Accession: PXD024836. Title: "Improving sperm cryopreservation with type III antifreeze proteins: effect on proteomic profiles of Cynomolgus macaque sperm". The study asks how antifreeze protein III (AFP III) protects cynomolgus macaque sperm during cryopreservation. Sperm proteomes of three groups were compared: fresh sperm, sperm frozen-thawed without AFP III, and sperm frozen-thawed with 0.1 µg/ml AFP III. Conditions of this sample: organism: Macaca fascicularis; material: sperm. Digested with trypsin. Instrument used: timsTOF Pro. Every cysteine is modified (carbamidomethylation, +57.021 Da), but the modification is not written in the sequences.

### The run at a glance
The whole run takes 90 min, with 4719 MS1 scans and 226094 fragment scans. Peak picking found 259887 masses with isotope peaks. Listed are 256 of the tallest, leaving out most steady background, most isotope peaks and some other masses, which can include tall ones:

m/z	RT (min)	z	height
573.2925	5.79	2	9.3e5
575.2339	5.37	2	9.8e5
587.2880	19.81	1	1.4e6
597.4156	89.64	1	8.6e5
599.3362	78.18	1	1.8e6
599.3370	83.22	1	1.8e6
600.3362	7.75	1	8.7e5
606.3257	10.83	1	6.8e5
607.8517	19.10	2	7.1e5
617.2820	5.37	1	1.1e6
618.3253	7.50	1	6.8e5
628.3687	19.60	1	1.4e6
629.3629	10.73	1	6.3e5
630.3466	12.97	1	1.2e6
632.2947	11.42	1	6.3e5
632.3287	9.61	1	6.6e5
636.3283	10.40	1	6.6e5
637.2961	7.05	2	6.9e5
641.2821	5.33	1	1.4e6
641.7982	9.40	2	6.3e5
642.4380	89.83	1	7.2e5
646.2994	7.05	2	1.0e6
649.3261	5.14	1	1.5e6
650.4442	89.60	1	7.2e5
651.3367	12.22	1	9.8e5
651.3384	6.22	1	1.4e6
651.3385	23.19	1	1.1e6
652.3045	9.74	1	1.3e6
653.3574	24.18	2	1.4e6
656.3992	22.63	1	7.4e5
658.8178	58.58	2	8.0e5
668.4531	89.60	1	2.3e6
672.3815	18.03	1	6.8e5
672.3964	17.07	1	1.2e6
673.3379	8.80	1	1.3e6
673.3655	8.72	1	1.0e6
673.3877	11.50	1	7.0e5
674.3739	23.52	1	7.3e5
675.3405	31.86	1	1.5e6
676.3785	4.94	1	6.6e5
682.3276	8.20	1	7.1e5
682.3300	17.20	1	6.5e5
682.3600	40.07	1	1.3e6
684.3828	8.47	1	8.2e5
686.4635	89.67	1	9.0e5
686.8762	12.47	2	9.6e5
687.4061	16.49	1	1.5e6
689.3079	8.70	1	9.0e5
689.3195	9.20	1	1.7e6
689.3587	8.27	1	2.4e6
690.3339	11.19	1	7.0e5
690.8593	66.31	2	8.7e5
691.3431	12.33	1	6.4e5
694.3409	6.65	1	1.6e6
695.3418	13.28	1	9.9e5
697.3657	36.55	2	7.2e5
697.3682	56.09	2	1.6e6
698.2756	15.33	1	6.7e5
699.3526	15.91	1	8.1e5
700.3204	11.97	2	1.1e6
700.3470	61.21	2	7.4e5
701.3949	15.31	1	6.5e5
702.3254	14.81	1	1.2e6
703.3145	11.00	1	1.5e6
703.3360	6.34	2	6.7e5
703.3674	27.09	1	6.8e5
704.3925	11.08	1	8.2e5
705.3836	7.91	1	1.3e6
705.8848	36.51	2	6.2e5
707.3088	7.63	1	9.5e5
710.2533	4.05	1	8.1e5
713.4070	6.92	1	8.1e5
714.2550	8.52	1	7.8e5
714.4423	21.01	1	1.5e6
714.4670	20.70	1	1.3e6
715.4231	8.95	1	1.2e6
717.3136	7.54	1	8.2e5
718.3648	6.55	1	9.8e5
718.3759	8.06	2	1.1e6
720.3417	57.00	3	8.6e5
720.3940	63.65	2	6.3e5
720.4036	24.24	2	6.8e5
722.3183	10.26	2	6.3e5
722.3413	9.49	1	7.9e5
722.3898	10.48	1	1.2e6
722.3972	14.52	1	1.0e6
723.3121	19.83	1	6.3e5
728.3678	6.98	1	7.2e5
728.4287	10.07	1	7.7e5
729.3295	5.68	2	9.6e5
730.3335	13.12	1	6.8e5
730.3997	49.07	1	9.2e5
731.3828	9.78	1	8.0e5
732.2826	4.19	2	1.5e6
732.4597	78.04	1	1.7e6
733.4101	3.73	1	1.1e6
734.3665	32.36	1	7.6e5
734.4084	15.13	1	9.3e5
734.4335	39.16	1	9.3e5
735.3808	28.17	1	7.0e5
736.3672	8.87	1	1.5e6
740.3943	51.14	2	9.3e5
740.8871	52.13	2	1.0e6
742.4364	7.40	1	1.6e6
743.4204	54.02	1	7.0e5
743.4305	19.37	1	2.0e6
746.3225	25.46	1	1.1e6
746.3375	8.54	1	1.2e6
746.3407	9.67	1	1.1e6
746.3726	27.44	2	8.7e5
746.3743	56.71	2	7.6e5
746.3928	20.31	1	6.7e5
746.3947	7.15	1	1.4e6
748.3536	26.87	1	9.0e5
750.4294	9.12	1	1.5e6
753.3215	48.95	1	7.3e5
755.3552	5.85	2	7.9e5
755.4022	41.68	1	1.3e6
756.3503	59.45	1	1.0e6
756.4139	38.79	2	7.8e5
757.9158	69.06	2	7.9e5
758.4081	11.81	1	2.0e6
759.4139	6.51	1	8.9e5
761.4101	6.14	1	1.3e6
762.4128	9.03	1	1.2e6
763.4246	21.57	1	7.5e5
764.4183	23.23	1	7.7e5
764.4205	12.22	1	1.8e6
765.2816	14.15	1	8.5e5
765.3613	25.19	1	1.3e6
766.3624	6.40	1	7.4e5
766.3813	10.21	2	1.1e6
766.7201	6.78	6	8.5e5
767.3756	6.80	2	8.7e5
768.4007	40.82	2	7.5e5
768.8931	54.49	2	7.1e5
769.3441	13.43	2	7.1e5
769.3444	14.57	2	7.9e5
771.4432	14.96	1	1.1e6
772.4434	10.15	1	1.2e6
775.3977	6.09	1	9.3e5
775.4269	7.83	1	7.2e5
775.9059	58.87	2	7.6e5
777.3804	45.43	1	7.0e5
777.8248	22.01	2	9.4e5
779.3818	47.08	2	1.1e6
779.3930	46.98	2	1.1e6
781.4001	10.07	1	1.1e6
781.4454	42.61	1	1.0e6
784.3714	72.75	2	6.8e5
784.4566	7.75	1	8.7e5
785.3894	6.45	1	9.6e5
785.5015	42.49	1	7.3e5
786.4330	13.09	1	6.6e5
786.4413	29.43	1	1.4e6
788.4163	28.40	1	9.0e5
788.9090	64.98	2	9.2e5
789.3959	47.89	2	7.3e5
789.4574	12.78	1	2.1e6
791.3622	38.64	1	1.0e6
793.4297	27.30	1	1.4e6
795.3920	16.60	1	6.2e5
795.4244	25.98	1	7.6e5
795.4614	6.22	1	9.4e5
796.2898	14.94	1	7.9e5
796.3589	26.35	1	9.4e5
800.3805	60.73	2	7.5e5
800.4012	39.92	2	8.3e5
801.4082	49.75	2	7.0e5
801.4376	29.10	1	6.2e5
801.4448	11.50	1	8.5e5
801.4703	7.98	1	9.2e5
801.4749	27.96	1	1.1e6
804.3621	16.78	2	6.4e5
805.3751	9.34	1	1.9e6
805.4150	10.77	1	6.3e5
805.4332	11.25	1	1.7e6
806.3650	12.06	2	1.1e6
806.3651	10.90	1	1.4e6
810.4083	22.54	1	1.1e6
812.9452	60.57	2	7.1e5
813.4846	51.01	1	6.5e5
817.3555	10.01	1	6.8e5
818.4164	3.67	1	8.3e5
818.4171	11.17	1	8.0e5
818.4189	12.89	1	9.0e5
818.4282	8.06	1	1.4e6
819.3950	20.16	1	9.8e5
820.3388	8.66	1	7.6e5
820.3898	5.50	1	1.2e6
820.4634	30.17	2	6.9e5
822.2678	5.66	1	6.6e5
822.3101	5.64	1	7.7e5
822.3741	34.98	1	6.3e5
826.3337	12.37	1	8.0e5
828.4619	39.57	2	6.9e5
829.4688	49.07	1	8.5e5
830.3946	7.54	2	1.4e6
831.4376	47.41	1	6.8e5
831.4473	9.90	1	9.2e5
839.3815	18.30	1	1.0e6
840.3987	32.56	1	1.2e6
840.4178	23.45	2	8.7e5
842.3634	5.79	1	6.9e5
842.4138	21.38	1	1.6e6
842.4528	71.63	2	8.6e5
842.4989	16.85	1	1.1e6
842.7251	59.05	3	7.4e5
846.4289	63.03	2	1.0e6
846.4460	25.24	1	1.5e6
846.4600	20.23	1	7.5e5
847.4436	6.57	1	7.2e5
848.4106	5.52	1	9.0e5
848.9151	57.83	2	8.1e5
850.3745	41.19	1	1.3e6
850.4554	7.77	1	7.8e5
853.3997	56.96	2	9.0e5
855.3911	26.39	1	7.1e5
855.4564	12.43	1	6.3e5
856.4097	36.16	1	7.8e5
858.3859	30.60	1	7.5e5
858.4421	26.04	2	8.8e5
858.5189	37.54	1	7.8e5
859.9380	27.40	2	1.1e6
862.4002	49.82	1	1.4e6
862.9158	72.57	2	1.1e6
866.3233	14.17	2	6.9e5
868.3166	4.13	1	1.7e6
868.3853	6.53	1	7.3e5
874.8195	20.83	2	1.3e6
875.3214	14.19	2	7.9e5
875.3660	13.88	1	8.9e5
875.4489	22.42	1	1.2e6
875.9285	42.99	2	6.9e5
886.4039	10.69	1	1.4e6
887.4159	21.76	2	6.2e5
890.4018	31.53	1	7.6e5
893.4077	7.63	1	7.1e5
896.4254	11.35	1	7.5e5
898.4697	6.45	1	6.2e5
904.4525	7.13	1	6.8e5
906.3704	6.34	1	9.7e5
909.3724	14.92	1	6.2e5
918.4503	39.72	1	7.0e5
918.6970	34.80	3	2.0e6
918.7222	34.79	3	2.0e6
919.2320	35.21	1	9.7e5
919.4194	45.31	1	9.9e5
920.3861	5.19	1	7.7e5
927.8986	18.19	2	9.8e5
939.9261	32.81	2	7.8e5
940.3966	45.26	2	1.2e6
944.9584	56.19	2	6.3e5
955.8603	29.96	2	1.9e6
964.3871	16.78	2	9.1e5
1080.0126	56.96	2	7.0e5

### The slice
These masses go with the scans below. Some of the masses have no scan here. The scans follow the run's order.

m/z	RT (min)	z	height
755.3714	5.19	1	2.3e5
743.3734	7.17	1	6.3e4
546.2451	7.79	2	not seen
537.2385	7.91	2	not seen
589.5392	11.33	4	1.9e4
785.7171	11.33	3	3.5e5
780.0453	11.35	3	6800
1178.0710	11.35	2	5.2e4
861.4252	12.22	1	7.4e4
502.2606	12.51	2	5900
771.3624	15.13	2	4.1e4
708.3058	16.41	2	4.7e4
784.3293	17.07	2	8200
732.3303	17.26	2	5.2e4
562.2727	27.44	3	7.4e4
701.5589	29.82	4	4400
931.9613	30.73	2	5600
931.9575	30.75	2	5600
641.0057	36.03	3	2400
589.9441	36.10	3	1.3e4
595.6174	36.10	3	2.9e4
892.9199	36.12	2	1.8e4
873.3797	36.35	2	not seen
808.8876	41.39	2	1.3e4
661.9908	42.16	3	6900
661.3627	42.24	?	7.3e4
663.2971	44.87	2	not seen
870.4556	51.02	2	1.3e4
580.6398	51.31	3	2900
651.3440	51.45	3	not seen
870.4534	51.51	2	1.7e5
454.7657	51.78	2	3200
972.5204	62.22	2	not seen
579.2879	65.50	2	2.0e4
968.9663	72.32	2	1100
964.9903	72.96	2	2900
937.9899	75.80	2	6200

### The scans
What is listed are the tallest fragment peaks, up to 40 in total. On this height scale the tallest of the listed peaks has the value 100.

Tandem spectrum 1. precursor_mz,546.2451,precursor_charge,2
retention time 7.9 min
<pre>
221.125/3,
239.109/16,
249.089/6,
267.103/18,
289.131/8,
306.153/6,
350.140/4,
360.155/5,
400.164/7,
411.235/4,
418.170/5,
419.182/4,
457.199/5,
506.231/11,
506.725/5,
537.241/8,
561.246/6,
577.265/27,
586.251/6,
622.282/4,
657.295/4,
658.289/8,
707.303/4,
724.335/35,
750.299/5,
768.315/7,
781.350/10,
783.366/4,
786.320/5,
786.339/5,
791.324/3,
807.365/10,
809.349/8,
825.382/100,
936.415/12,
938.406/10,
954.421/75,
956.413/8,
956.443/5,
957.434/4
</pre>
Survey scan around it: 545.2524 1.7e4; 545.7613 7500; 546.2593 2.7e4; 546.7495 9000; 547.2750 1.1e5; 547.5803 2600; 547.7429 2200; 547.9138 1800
Assignment: HETFAAEMR
Match confidence: 0.99
What each peak is: {"y_7": 825.382, "y_8": 954.421, "y_6": 724.335, "y_5": 577.265, "b_2": 267.103, "a_2": 239.109, "y_8-18": 936.415, "y_4": 506.231, "y_7-18": 807.365, "y_2-17": 289.131, "prec-18^2+": 537.241, "b_7-18": 768.315, "y_2": 306.153, "b_5": 586.251, "y_3-17": 418.170, "b_7": 786.339, "y_6-17": 707.303, "b_6": 657.295, "b_3-18": 350.140}

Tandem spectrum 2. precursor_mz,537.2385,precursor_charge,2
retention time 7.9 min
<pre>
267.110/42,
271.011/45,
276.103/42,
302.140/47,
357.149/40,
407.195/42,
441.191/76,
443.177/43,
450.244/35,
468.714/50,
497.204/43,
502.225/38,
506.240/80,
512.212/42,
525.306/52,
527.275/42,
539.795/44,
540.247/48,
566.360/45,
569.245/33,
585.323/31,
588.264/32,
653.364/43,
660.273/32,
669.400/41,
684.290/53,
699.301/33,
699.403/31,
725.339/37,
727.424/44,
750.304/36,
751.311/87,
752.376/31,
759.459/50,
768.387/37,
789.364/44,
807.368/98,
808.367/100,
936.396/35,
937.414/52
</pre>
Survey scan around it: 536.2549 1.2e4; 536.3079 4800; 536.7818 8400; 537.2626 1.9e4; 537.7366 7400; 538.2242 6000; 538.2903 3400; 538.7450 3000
Assignment: none found

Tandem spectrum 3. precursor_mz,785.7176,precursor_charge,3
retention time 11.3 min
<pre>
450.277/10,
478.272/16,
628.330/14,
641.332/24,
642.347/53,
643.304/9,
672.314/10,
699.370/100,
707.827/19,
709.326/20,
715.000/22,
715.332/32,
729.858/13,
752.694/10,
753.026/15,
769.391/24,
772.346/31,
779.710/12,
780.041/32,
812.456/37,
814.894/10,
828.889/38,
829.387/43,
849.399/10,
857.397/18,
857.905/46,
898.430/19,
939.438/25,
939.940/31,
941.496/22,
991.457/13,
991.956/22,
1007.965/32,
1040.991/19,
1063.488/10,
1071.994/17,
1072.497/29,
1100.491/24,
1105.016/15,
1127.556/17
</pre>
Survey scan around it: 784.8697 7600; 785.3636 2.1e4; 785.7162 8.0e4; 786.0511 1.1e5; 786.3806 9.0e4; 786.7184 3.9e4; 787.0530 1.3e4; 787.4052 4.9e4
Assignment: VLQHYQESDKGEELGPGNVQK
Match confidence: 0.99
What each peak is: {"y_7": 699.370, "y_6": 642.347, "y_16^2+": 857.905, "b_14^2+ M+1": 829.387, "b_14^2+": 828.889, "y_8": 812.456, "prec-17^3+": 780.041, "y_19^3+ M+1": 715.332, "y_18^2+": 1007.965, "y_17^2+ M+1": 939.940, "b_13^2+": 772.346, "a_9": 1072.497, "y_17^2+": 939.438, "b_6": 769.391, "b_9": 1100.491, "b_5": 641.332, "y_19^3+": 715.000, "y_9": 941.496, "b_18^2+ M+1": 991.956, "b_12^2+": 707.827, "b_7": 898.430, "b_19^2+": 1040.991, "b_15^2+": 857.397, "y_11": 1127.556, "y_19^2+": 1071.994, "b_4": 478.272, "b_20^2+": 1105.016, "y_20^3+ M+1": 753.026, "y_12^2+": 628.330, "b_18^2+": 991.457, "prec-18^3+": 779.710, "y_16-17^2+": 849.399, "a_4": 450.277, "y_19-17^2+": 1063.488, "y_18^3+": 672.314, "y_20^3+": 752.694, "b_11^2+": 643.304}

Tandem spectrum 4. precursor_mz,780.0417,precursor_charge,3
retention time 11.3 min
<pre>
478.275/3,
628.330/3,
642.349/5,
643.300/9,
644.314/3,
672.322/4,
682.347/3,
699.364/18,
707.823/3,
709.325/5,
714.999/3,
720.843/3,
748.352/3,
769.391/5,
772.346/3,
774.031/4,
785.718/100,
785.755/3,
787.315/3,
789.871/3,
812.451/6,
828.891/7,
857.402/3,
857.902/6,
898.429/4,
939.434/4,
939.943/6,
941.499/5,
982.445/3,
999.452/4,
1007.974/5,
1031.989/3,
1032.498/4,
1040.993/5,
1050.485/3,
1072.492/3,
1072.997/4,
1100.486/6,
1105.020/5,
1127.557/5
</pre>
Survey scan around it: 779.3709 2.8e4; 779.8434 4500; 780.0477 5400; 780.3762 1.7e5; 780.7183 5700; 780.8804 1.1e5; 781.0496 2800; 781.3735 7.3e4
Assignment: no peptide assigned

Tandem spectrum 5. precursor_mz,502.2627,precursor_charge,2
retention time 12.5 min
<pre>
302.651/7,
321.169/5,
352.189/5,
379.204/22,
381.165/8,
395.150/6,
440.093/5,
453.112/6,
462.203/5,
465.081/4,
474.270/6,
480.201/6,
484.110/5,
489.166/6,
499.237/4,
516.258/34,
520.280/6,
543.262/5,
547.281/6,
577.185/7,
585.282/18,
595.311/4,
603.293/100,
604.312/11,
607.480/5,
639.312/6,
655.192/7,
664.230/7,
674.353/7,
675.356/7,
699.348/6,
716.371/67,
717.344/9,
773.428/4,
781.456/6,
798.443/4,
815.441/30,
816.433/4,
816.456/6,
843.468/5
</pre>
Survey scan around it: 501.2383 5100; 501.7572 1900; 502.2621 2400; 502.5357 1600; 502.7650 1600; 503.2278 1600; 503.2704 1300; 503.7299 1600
Assignment: STVISHGFR
Match confidence: 0.99
What each peak is: {"y_5": 603.293, "y_6": 716.371, "y_4": 516.258, "y_7": 815.441, "y_3": 379.204, "y_5-18": 585.282, "y_6-17": 699.348, "y_4-17": 499.237}

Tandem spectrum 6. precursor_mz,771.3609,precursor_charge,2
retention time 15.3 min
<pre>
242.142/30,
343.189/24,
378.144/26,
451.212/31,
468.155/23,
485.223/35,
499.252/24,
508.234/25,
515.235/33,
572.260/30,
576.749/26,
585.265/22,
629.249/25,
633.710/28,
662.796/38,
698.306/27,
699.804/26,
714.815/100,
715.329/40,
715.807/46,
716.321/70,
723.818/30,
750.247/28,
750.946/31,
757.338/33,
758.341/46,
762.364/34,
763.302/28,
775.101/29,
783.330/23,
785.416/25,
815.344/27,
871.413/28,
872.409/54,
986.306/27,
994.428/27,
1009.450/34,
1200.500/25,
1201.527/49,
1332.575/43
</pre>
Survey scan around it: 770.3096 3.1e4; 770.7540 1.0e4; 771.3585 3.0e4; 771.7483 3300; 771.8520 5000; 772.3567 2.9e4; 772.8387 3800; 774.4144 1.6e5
Assignment: LPMGEGSISHEEQK
Match confidence: 0.65
What each peak is: {"y_13^2+": 714.815, "b_9": 872.409, "y_6": 757.338, "y_4-18": 515.235, "y_10^2+": 572.260, "b_13^2+": 698.306, "b_6": 585.265}

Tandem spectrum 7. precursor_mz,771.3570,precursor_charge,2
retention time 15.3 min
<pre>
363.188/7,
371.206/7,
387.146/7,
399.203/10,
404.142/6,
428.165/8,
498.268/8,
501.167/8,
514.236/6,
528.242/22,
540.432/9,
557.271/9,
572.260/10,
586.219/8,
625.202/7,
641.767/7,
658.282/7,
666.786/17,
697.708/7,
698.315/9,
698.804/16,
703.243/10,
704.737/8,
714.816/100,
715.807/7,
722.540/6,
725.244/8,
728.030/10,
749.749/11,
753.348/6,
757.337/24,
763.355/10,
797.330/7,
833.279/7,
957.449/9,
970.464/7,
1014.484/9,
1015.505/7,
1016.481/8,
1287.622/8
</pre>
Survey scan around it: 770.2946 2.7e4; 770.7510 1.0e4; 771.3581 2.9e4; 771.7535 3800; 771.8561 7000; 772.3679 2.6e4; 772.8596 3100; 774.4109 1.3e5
Assignment: LPMGEGSISHEEQK
Match confidence: 0.90
What each peak is: {"y_13^2+": 714.816, "y_6": 757.337, "b_5": 528.242, "y_10^2+": 572.260, "b_4": 399.203, "y_9": 1014.484, "y_8": 957.449, "b_13^2+": 698.315, "a_4": 371.206, "EEQ internal": 387.146}

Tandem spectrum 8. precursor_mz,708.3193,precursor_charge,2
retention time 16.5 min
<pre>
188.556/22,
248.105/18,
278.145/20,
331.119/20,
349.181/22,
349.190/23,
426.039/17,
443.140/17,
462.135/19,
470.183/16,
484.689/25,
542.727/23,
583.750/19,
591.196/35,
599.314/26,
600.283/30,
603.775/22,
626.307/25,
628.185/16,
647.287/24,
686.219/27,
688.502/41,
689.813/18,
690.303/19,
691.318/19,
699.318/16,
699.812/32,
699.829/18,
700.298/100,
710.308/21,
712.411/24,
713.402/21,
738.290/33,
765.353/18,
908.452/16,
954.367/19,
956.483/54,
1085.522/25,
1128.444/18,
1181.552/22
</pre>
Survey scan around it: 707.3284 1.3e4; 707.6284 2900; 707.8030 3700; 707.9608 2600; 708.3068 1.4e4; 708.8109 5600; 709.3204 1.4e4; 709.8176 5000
Assignment: SENEEDLHIAMK
Match confidence: 0.99
What each peak is: {"y_8": 956.483, "prec-17^2+": 699.812, "y_10^2+": 600.283, "b_6-18": 686.219, "y_9": 1085.522, "y_6": 712.411, "y_3": 349.190, "y_10-18": 1181.552, "b_3": 331.119, "b_8": 954.367, "b_4-17": 443.140, "prec-18^2+": 699.318}

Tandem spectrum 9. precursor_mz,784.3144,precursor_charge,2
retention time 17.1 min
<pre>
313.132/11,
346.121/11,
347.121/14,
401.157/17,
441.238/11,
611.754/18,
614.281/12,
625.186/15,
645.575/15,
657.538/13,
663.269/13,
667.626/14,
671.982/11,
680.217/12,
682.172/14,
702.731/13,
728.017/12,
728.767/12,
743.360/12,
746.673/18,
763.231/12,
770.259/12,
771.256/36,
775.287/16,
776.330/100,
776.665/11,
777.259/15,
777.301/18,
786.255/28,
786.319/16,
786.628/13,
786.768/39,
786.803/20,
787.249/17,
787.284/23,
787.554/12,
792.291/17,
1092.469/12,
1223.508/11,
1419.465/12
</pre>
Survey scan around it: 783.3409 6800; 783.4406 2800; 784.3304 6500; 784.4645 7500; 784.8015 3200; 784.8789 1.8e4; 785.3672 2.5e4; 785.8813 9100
Assignment: TEDMSDLPCESQR
Match confidence: 0.60
What each peak is: {"y_6": 776.330, "y_10^2+": 611.754, "b_3": 346.121}

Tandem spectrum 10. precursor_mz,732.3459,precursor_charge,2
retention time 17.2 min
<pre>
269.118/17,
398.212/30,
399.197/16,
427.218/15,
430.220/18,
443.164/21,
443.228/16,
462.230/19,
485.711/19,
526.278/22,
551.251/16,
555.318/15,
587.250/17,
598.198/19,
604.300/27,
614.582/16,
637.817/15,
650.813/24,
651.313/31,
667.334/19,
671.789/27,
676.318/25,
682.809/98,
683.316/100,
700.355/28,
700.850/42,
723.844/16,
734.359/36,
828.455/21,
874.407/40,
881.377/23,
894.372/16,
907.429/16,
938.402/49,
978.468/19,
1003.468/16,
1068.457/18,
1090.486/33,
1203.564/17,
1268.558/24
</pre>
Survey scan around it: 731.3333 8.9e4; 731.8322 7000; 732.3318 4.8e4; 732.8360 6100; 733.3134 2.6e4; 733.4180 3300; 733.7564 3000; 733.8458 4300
Assignment: VPLSEGCSQALM[Oxidation]R
Match confidence: 0.60
What each peak is: {"y_12^2+ M+1": 683.316, "y_12^2+": 682.809, "y_8": 938.402, "prec-64^2+ M+1": 700.850, "prec-64^2+": 700.355, "b_5": 526.278, "y_9-64": 1003.468, "prec-17^2+": 723.844}

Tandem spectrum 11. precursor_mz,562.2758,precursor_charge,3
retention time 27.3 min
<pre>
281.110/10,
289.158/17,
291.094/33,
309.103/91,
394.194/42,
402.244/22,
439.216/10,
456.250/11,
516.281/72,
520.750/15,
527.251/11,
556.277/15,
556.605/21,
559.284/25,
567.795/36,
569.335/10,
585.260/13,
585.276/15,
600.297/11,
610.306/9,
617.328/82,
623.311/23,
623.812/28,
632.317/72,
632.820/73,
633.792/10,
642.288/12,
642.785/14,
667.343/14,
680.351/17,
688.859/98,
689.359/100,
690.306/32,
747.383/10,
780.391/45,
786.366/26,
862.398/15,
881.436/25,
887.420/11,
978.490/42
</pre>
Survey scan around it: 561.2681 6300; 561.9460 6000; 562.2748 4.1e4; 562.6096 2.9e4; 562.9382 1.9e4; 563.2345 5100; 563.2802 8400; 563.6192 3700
Assignment: TGPPEGGK[Carbamyl]TAELSGNAR
Match confidence: 0.15
Close rivals: [Carbamyl]-TGPPEGGKTAELSGNAR (confidence 0.15); M[Oxidation]FSCVQSVLTNINR (confidence 0.05)
What each peak is for the first candidate: {"y_6": 617.328, "prec-17^3+": 556.605, "prec-18^3+": 556.277}

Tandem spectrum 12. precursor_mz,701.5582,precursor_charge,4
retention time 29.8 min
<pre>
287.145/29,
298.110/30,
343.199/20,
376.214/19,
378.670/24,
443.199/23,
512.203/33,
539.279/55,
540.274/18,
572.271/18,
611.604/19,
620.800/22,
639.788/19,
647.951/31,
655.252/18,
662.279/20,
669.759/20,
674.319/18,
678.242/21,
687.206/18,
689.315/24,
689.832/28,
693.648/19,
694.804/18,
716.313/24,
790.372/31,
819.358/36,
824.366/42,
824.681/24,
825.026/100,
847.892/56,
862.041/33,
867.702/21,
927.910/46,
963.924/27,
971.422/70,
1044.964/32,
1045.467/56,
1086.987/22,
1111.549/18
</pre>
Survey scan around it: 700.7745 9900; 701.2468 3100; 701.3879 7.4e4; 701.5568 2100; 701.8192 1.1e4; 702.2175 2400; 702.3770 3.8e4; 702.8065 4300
Assignment: WQQGNTFSCSVMHEALHNHYTQK
Match confidence: 0.90
What each peak is: {"y_16^2+": 971.422, "y_17^2+ M+1": 1045.467, "y_14^2+": 847.892, "y_4": 539.279, "y_15^2+": 927.910, "y_17^2+": 1044.964, "y_16^3+": 647.951, "y_6": 790.372, "b_2-17": 298.110, "a_2": 287.145, "y_11^2+": 689.315, "b_3": 443.199, "y_10^2+": 620.800, "y_18-17^2+": 1086.987, "y_3": 376.214, "y_9": 1111.549}

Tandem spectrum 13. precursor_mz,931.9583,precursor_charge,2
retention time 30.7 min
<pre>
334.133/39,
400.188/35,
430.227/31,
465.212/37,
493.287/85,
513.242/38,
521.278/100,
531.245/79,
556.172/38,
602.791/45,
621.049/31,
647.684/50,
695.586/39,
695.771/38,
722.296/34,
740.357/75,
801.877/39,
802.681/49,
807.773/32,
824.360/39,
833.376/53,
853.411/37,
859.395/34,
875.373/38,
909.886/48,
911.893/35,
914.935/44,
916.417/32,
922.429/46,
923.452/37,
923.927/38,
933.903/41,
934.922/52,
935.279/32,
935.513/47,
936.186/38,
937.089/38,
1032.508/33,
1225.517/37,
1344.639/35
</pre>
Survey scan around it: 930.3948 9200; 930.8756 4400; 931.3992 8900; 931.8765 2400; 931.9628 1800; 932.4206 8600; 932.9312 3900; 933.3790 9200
Assignment: GNVIHPDVVVNGGQDQSK
Match confidence: 0.35
Close rivals: GSLDQDRRLFNWEAR (confidence 0.20)
More than one peptide fits the precursor and some of the fragments.
What each peak is for the first candidate: {"b_5": 521.278, "a_5": 493.287, "y_14^2+": 740.357, "y_8": 833.376, "prec-17^2+": 923.452}

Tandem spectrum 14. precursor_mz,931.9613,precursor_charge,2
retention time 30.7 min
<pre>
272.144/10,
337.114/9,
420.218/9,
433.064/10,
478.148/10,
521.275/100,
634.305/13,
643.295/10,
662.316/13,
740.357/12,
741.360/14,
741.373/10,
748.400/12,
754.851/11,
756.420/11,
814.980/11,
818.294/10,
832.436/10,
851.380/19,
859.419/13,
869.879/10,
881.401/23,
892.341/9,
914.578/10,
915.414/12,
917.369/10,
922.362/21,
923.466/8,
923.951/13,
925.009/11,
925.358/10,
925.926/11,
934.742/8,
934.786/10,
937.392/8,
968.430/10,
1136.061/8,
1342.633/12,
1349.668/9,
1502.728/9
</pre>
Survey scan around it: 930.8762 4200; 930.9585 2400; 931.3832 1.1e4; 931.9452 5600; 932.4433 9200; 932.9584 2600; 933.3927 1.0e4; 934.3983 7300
Assignment: GNVIHPDVVVNGGQDQSK
Match confidence: 0.45
What each peak is: {"b_5": 521.275, "y_6": 662.316, "y_14^2+": 740.357, "y_9-17": 915.414, "y_13": 1342.633, "b_8": 832.436, "prec-17^2+": 923.466}

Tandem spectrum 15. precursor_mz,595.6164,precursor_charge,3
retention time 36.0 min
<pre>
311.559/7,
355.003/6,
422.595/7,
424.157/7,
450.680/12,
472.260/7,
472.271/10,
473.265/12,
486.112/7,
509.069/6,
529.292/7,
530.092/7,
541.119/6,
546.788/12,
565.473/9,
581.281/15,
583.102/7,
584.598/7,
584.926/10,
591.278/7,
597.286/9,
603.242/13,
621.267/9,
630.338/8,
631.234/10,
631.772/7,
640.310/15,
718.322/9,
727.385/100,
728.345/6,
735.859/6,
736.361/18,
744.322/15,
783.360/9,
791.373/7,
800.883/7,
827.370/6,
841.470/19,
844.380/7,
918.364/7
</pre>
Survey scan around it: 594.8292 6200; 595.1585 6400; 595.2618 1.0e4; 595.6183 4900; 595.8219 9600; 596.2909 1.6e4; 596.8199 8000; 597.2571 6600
Assignment: WQTDYNHLPTGPLDK
Match confidence: 0.90
What each peak is: {"y_7": 727.385, "y_4": 472.271, "y_6": 630.338, "y_5": 529.292, "y_14-17^2+": 791.373, "y_13^2+": 735.859}

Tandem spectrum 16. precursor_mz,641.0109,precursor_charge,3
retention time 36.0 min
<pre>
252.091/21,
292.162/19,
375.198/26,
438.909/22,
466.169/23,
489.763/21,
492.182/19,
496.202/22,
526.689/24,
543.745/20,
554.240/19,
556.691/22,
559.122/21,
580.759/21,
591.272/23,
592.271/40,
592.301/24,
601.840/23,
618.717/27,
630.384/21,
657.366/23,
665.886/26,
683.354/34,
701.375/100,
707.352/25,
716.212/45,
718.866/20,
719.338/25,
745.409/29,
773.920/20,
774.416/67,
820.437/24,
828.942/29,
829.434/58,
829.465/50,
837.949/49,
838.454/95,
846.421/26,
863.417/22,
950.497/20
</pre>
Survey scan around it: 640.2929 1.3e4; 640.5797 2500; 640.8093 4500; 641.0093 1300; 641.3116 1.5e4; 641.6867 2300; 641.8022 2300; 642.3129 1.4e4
Assignment: FVQTDKPIYKPEQTVK
Match confidence: 0.90
What each peak is: {"y_6": 701.375, "y_14^2+ M+1": 838.454, "b_14-18^2+": 829.434, "y_7": 829.465, "y_14^2+": 837.949, "y_6-18": 683.354, "y_14-18^2+": 828.942, "b_3": 375.198, "y_11^2+": 665.886, "y_11-17^2+": 657.366, "b_5": 591.272, "y_10^2+": 601.840, "y_13^2+": 773.920, "YK internal": 292.162}

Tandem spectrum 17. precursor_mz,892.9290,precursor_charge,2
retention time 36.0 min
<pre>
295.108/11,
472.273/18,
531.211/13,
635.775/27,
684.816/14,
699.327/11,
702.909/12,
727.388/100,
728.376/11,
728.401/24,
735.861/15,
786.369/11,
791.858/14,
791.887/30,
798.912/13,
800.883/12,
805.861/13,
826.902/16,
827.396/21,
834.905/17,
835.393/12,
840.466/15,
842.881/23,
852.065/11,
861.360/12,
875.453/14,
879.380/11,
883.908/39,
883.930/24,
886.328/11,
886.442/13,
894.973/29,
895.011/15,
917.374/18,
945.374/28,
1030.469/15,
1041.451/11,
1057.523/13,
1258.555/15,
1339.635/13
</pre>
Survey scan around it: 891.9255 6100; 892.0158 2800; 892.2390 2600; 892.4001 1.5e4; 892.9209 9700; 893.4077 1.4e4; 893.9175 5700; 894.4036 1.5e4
The same neutral mass as scan 15, in a different charge state and at about the same time. Shared peaks include that scan's y_4, y_7 and y_13^2+.
Assignment: WQTDYNHLPTGPLDK
Match confidence: 0.90
What each peak is: {"y_7": 727.388, "b_7": 945.374, "prec-18^2+": 883.930, "y_4": 472.273, "a_7": 917.374, "y_13^2+": 735.861, "y_8": 840.466, "b_4": 531.211, "b_8-17": 1041.451}

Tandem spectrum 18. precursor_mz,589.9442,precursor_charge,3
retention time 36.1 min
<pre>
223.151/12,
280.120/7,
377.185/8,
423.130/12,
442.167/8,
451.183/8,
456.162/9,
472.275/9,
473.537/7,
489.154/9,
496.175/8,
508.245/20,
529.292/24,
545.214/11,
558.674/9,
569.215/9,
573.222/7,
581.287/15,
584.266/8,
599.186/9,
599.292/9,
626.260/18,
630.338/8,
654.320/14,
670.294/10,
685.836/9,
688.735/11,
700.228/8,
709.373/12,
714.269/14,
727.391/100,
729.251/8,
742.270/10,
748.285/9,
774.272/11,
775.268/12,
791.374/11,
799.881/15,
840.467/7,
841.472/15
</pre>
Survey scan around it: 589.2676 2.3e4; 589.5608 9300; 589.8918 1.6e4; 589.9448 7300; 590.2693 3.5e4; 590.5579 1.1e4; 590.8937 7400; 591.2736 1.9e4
Assignment: WQTDYN[Ammonia-loss]HLPTGPLDK
Match confidence: 0.20
Close rivals: WQ[Ammonia-loss]TDYNHLPTGPLDK (confidence 0.15)
Same sequence; the site is what is uncertain.
What each peak is for the first candidate: {"y_7": 727.391, "y_5": 529.292, "PTGPLD internal": 581.287, "y_7-18": 709.373, "y_14^2+": 791.374, "b_6-17": 774.272, "y_4": 472.275, "b_7-17^2+": 456.162, "prec-17^3+": 584.266, "y_6": 630.338, "y_8": 840.467}

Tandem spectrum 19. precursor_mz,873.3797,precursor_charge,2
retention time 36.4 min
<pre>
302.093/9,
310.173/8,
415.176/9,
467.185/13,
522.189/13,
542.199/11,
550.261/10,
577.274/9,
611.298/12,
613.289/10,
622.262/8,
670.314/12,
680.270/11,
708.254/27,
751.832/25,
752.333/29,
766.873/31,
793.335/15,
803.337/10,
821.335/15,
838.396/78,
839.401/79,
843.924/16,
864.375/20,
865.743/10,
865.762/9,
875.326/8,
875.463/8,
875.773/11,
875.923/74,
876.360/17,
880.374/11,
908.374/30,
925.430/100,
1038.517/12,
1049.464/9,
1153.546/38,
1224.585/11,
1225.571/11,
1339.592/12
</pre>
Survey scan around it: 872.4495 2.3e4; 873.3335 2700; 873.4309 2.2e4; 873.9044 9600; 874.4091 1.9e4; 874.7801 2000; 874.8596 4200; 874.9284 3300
Assignment: GWYDADLSPAGHEEAK
Match confidence: 0.99
What each peak is: {"y_9": 925.430, "y_8 M+1": 839.401, "y_8": 838.396, "y_11": 1153.546, "b_8": 908.374, "y_14^2+ M+1": 752.333, "b_6": 708.254, "y_14^2+": 751.832, "prec-18^2+": 864.375, "b_7": 821.335, "HEEA internal": 467.185, "b_4": 522.189, "y_10": 1038.517, "y_6": 670.314, "y_13": 1339.592, "y_12": 1224.585, "a_8": 880.374, "b_7-18": 803.337, "y_5": 613.289, "y_11^2+": 577.274}

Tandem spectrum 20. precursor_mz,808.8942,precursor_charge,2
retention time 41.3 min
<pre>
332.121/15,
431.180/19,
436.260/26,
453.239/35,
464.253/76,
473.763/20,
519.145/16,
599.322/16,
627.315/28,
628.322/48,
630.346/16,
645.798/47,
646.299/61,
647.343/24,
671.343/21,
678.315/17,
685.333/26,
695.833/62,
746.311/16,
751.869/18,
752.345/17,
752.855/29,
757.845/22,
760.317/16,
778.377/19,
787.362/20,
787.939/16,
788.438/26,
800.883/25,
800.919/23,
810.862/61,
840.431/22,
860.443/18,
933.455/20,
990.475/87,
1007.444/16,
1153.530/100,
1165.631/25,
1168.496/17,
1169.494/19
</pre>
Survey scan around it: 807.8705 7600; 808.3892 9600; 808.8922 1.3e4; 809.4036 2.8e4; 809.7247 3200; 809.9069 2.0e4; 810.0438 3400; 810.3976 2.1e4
Assignment: INVHYGGVQNLCSR
Match confidence: 0.90
What each peak is: {"y_10": 1153.530, "y_9": 990.475, "b_4": 464.253, "y_11^2+ M+1": 646.299, "y_11^2+": 645.798, "b_5": 627.315, "a_4": 436.260, "b_8": 840.431, "y_8": 933.455, "b_12^2+": 678.315, "y_13^2+": 752.345, "a_5": 599.322}

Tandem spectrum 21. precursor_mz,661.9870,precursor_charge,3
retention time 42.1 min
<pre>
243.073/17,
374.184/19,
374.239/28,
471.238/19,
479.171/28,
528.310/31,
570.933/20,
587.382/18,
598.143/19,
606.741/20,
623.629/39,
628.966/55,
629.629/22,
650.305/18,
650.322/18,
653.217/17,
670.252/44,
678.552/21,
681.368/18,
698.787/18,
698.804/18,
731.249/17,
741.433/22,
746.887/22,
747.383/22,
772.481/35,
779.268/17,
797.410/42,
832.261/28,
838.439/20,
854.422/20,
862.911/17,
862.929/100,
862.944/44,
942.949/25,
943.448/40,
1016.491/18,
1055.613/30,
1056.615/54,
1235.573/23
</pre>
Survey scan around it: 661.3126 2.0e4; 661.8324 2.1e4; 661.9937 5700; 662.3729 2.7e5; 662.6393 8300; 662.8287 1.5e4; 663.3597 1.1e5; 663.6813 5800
Assignment: VCMTNEGHPWVSLVVQK
Match confidence: 0.90
What each peak is: {"y_16^3+": 628.966, "y_15^2+": 862.944, "y_14^2+": 797.410, "y_16^2+ M+1": 943.448, "y_7": 772.481, "y_9^2+": 528.310, "y_9": 1055.613, "y_3": 374.239, "y_16^2+": 942.949, "y_13^2+": 746.887, "y_13^2+ M+1": 747.383, "b_10^2+": 606.741, "y_15-17^2+": 854.422, "y_12-17^2+": 681.368}

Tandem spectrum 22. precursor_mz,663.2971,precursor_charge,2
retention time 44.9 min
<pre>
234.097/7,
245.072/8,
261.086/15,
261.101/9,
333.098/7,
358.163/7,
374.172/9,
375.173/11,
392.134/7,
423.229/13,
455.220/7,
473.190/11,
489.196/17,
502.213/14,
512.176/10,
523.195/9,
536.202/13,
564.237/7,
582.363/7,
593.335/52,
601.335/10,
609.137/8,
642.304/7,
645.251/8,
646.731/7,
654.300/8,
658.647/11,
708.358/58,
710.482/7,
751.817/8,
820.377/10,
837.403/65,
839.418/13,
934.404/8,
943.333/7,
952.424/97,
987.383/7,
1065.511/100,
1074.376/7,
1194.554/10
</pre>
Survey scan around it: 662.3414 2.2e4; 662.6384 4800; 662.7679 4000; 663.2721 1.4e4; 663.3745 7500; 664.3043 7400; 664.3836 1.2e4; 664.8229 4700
Assignment: MELDEDGLTFR
Match confidence: 0.99
What each peak is: {"y_9": 1065.511, "y_8": 952.424, "y_7": 837.403, "y_6": 708.358, "y_5": 593.335, "b_4": 489.196, "b_2": 261.086, "y_3": 423.229, "y_10": 1194.554, "y_7-17": 820.377, "b_3": 374.172, "DE internal": 245.072, "y_8-18": 934.404, "prec-18^2+": 654.300}

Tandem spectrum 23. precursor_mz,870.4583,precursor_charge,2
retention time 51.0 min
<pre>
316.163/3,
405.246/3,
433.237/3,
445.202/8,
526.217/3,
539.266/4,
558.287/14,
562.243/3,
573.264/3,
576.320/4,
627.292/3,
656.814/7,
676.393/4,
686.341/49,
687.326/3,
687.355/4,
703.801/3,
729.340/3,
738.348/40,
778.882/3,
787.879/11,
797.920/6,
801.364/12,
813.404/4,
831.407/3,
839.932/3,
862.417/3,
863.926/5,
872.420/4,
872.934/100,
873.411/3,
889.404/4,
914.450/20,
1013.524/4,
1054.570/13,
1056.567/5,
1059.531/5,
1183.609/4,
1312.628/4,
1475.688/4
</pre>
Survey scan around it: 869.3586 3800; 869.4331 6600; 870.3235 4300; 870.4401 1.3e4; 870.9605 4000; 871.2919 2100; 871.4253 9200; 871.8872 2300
Assignment: FPAEIQPPLVEEATAK
Match confidence: 0.90
What each peak is: {"b_6": 686.341, "b_5": 558.287, "y_10": 1054.570, "b_4": 445.202, "b_3": 316.163}

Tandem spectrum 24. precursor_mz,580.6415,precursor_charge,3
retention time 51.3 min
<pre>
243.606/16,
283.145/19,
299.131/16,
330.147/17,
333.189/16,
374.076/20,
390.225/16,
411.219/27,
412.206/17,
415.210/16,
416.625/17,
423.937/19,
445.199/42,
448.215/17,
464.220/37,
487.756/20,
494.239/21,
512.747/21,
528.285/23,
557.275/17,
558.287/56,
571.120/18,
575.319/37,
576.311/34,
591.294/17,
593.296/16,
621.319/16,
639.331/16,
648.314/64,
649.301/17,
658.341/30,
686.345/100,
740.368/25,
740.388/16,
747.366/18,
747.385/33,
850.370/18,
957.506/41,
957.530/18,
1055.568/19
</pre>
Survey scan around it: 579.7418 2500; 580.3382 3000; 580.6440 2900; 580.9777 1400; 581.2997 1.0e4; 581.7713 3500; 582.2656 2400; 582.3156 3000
Assignment: FPAEIQPPLVEEATAK
Match confidence: 0.90
What each peak is: {"b_6": 686.345, "y_6": 648.314, "b_5": 558.287, "y_7": 747.385, "PAEI internal": 411.219, "PLVEEA internal": 639.331}

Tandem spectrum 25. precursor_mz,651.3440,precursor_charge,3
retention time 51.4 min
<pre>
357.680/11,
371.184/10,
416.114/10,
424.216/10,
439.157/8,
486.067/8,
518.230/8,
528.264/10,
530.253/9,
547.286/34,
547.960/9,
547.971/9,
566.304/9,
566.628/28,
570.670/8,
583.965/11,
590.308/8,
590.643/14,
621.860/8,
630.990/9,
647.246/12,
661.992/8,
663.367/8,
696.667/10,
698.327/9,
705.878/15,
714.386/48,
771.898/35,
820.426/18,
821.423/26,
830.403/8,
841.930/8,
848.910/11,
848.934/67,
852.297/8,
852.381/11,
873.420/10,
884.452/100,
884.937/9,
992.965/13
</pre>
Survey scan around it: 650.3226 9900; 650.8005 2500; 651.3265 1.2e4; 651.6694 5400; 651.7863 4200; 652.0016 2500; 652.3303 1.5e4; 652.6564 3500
Assignment: ALAGPDQGITEILMNRPR
Match confidence: 0.90
What each peak is: {"y_16^2+": 884.452, "y_15^2+": 848.934, "y_12^2+": 714.386, "y_13^2+": 771.898, "y_14^2+": 820.426, "y_12-17^2+": 705.878}

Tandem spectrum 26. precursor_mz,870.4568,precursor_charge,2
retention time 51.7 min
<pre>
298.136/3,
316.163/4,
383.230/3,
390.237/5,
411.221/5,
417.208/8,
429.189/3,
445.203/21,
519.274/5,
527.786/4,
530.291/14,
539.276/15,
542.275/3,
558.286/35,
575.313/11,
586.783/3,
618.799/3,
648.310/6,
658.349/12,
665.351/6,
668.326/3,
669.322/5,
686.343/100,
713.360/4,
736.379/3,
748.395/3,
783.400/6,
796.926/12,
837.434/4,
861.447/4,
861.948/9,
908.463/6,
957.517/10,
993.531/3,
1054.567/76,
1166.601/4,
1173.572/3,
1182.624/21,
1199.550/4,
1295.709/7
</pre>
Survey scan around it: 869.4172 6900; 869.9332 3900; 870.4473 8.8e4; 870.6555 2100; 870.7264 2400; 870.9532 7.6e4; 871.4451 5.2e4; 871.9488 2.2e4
The same precursor as scan 23. Recurring here: scan 23's b_3, b_4, b_5, b_6 and y_10.
Assignment: FPAEIQPPLVEEATAK
Match confidence: 0.99
What each peak is: {"b_6": 686.343, "y_10": 1054.567, "b_5": 558.286, "y_11": 1182.624, "b_4": 445.203, "PAEIQ internal": 539.276, "a_5": 530.291, "y_15^2+": 796.926, "a_6": 658.349, "y_9": 957.517, "prec-17^2+": 861.948, "a_4": 417.208, "y_12": 1295.709, "b_7": 783.400, "y_6": 648.310, "y_5": 519.274, "b_6-17": 669.322, "PAEI internal": 411.221, "prec-18^2+": 861.447, "y_10^2+": 527.786, "b_3": 316.163, "y_14^2+": 748.395, "b_9": 993.531, "PAE internal": 298.136}

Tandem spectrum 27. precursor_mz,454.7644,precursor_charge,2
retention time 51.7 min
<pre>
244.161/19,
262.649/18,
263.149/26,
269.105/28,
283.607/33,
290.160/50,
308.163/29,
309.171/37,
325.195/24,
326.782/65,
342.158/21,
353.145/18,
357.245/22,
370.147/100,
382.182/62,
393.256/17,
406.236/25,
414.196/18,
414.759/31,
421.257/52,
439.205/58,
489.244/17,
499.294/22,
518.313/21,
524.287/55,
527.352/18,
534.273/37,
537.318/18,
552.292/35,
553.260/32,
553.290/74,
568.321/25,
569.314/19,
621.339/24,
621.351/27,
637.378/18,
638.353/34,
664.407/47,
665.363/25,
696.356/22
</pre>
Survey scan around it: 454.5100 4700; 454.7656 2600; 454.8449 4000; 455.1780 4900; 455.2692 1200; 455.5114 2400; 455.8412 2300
Assignment: PFHGLLPK
Match confidence: 0.98
What each peak is: {"b_3": 382.182, "b_4": 439.205, "y_6": 664.407, "b_5-18": 534.273, "b_5": 552.292, "y_7^2+": 406.236, "b_6": 665.363, "y_3": 357.245, "y_2": 244.161, "y_5": 527.352, "a_6": 637.378}

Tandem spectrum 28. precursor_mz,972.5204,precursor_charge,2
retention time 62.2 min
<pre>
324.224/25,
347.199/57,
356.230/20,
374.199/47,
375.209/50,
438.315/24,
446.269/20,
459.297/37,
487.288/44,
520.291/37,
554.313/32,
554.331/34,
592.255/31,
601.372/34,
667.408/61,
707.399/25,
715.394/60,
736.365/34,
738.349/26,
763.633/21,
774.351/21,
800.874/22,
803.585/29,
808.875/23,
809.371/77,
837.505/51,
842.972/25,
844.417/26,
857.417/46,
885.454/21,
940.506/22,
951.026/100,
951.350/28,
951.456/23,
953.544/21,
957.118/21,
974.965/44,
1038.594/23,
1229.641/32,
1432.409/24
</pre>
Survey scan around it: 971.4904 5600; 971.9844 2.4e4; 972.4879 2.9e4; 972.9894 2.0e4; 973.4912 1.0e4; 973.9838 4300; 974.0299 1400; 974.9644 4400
Assignment: YPLLIDPQTQGK[Carbamyl]TWIK
Match confidence: 0.30
Close rivals: YPLLIDPQTQGKTWIK[Carbamyl] (confidence 0.10)
Same sequence; the site is what is uncertain.
What each peak is for the first candidate: {"b_6": 715.394, "b_3": 374.199, "b_4": 487.288, "y_10": 1229.641, "b_8": 940.506, "y_3": 446.269}

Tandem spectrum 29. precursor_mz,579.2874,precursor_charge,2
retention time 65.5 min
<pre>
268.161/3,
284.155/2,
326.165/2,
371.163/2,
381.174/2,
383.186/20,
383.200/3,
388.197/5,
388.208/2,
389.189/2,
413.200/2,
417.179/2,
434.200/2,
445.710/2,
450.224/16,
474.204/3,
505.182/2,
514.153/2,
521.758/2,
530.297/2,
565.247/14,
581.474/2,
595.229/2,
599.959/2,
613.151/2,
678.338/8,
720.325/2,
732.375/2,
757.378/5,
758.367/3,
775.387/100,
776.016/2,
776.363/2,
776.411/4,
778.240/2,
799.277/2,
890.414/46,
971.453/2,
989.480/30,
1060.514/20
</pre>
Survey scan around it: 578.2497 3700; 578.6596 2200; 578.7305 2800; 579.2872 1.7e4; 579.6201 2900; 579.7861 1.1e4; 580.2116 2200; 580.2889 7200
Assignment: not identified

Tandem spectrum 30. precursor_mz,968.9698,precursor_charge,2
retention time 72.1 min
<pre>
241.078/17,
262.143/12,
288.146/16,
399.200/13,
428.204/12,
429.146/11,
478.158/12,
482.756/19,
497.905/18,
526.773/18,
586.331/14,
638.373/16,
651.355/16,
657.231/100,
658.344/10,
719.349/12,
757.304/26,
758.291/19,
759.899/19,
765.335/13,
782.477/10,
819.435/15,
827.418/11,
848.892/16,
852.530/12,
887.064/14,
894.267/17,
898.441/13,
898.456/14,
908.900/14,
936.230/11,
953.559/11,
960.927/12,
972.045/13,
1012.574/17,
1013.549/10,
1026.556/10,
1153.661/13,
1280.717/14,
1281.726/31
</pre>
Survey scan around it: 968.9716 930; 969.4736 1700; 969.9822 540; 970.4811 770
Assignment: EEIKPVMALGIVPMCSY
Match confidence: 0.55
Close rivals: EEIKPVMALGLVPMCSY (confidence 0.15)
Leucine and isoleucine cannot be told apart here.
What each peak is for the first candidate: {"y_5": 657.231, "b_2-18": 241.078, "b_12": 1280.717, "b_8": 898.456, "PVMA internal": 399.200, "y_3": 429.146, "b_7": 827.418}

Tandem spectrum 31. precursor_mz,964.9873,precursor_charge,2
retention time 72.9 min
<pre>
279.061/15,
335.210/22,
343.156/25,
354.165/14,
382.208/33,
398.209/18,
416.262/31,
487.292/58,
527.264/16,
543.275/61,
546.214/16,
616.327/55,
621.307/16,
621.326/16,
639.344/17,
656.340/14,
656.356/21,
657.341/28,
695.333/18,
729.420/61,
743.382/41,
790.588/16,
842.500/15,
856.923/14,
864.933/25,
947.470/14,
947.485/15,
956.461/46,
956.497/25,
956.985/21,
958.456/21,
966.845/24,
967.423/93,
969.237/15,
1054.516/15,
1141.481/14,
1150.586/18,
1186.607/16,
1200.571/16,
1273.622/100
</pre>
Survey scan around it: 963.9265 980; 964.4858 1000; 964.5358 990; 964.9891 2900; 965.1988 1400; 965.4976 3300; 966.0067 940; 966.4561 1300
Assignment: SLVNEISDNDILEALQR
Match confidence: 0.99
What each peak is: {"y_11": 1273.622, "b_5": 543.275, "y_6": 729.420, "y_4": 487.292, "y_5": 616.327, "b_7": 743.382, "y_3": 416.262, "y_15^2+": 864.933, "VNE internal": 343.156, "prec-17^2+": 956.497, "b_6": 656.356, "b_6-17": 639.344, "b_11": 1200.571, "y_10": 1186.607, "y_7": 842.500}

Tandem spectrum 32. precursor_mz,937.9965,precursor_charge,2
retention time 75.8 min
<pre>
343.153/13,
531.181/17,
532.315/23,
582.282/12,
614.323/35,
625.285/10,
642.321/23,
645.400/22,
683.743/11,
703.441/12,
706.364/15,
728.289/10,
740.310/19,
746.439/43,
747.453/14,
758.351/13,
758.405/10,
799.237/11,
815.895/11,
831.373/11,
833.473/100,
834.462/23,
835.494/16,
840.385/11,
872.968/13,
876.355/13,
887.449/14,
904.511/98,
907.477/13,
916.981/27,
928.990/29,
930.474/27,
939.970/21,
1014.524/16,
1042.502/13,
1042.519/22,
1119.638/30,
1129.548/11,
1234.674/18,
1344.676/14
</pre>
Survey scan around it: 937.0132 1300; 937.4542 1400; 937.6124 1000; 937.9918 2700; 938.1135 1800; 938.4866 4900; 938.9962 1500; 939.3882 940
Assignment: LLDNWDTLASTLSK[Carbamyl]VR
Match confidence: 0.40
What each peak is: {"y_7": 833.473, "y_8": 904.511, "y_6": 746.439, "a_5": 614.323, "prec-18^2+": 928.990, "b_5": 642.321, "y_4": 532.315, "y_5": 645.400, "b_9": 1042.519, "b_6-17": 740.310, "DNWD internal": 531.181, "a_9": 1014.524, "b_10": 1129.548, "y_14-18^2+": 815.895, "b_7-18": 840.385, "b_5-17": 625.285, "y_13-18^2+": 758.405}

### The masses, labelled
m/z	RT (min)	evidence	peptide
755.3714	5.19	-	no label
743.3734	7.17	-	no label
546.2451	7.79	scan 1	HETFAAEMR
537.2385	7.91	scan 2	no label
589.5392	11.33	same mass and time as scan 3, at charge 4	VLQHYQESDKGEELGPGNVQK
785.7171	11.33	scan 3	VLQHYQESDKGEELGPGNVQK
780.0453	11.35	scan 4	no label
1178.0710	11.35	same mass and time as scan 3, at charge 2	VLQHYQESDKGEELGPGNVQK
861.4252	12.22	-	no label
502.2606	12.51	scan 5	STVISHGFR
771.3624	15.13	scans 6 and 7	LPMGEGSISHEEQK
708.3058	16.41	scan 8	SENEEDLHIAMK
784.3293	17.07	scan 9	TEDMSDLPCESQR (uncertain)
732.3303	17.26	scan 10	VPLSEGCSQALM[Oxidation]R (uncertain)
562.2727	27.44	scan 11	TGPPEGGK[Carbamyl]TAELSGNAR (only a guess)
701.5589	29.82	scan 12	WQQGNTFSCSVMHEALHNHYTQK
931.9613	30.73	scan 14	GNVIHPDVVVNGGQDQSK (only a guess)
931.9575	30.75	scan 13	GNVIHPDVVVNGGQDQSK (only a guess)
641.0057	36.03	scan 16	FVQTDKPIYKPEQTVK
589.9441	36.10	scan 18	WQTDYN[Ammonia-loss]HLPTGPLDK (only a guess)
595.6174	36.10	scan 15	WQTDYNHLPTGPLDK
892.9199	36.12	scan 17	WQTDYNHLPTGPLDK
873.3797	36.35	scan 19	GWYDADLSPAGHEEAK
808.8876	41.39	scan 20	INVHYGGVQNLCSR
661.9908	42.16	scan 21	VCMTNEGHPWVSLVVQK
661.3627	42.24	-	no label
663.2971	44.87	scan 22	MELDEDGLTFR
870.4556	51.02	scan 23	FPAEIQPPLVEEATAK
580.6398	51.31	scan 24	FPAEIQPPLVEEATAK
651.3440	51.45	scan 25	ALAGPDQGITEILMNRPR
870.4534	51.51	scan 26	FPAEIQPPLVEEATAK
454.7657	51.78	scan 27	PFHGLLPK
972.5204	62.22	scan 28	YPLLIDPQTQGK[Carbamyl]TWIK (only a guess)
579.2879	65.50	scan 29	no label
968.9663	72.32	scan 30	EEIKPVMALGIVPMCSY (uncertain)
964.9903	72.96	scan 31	SLVNEISDNDILEALQR
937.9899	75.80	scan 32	LLDNWDTLASTLSK[Carbamyl]VR (only a guess)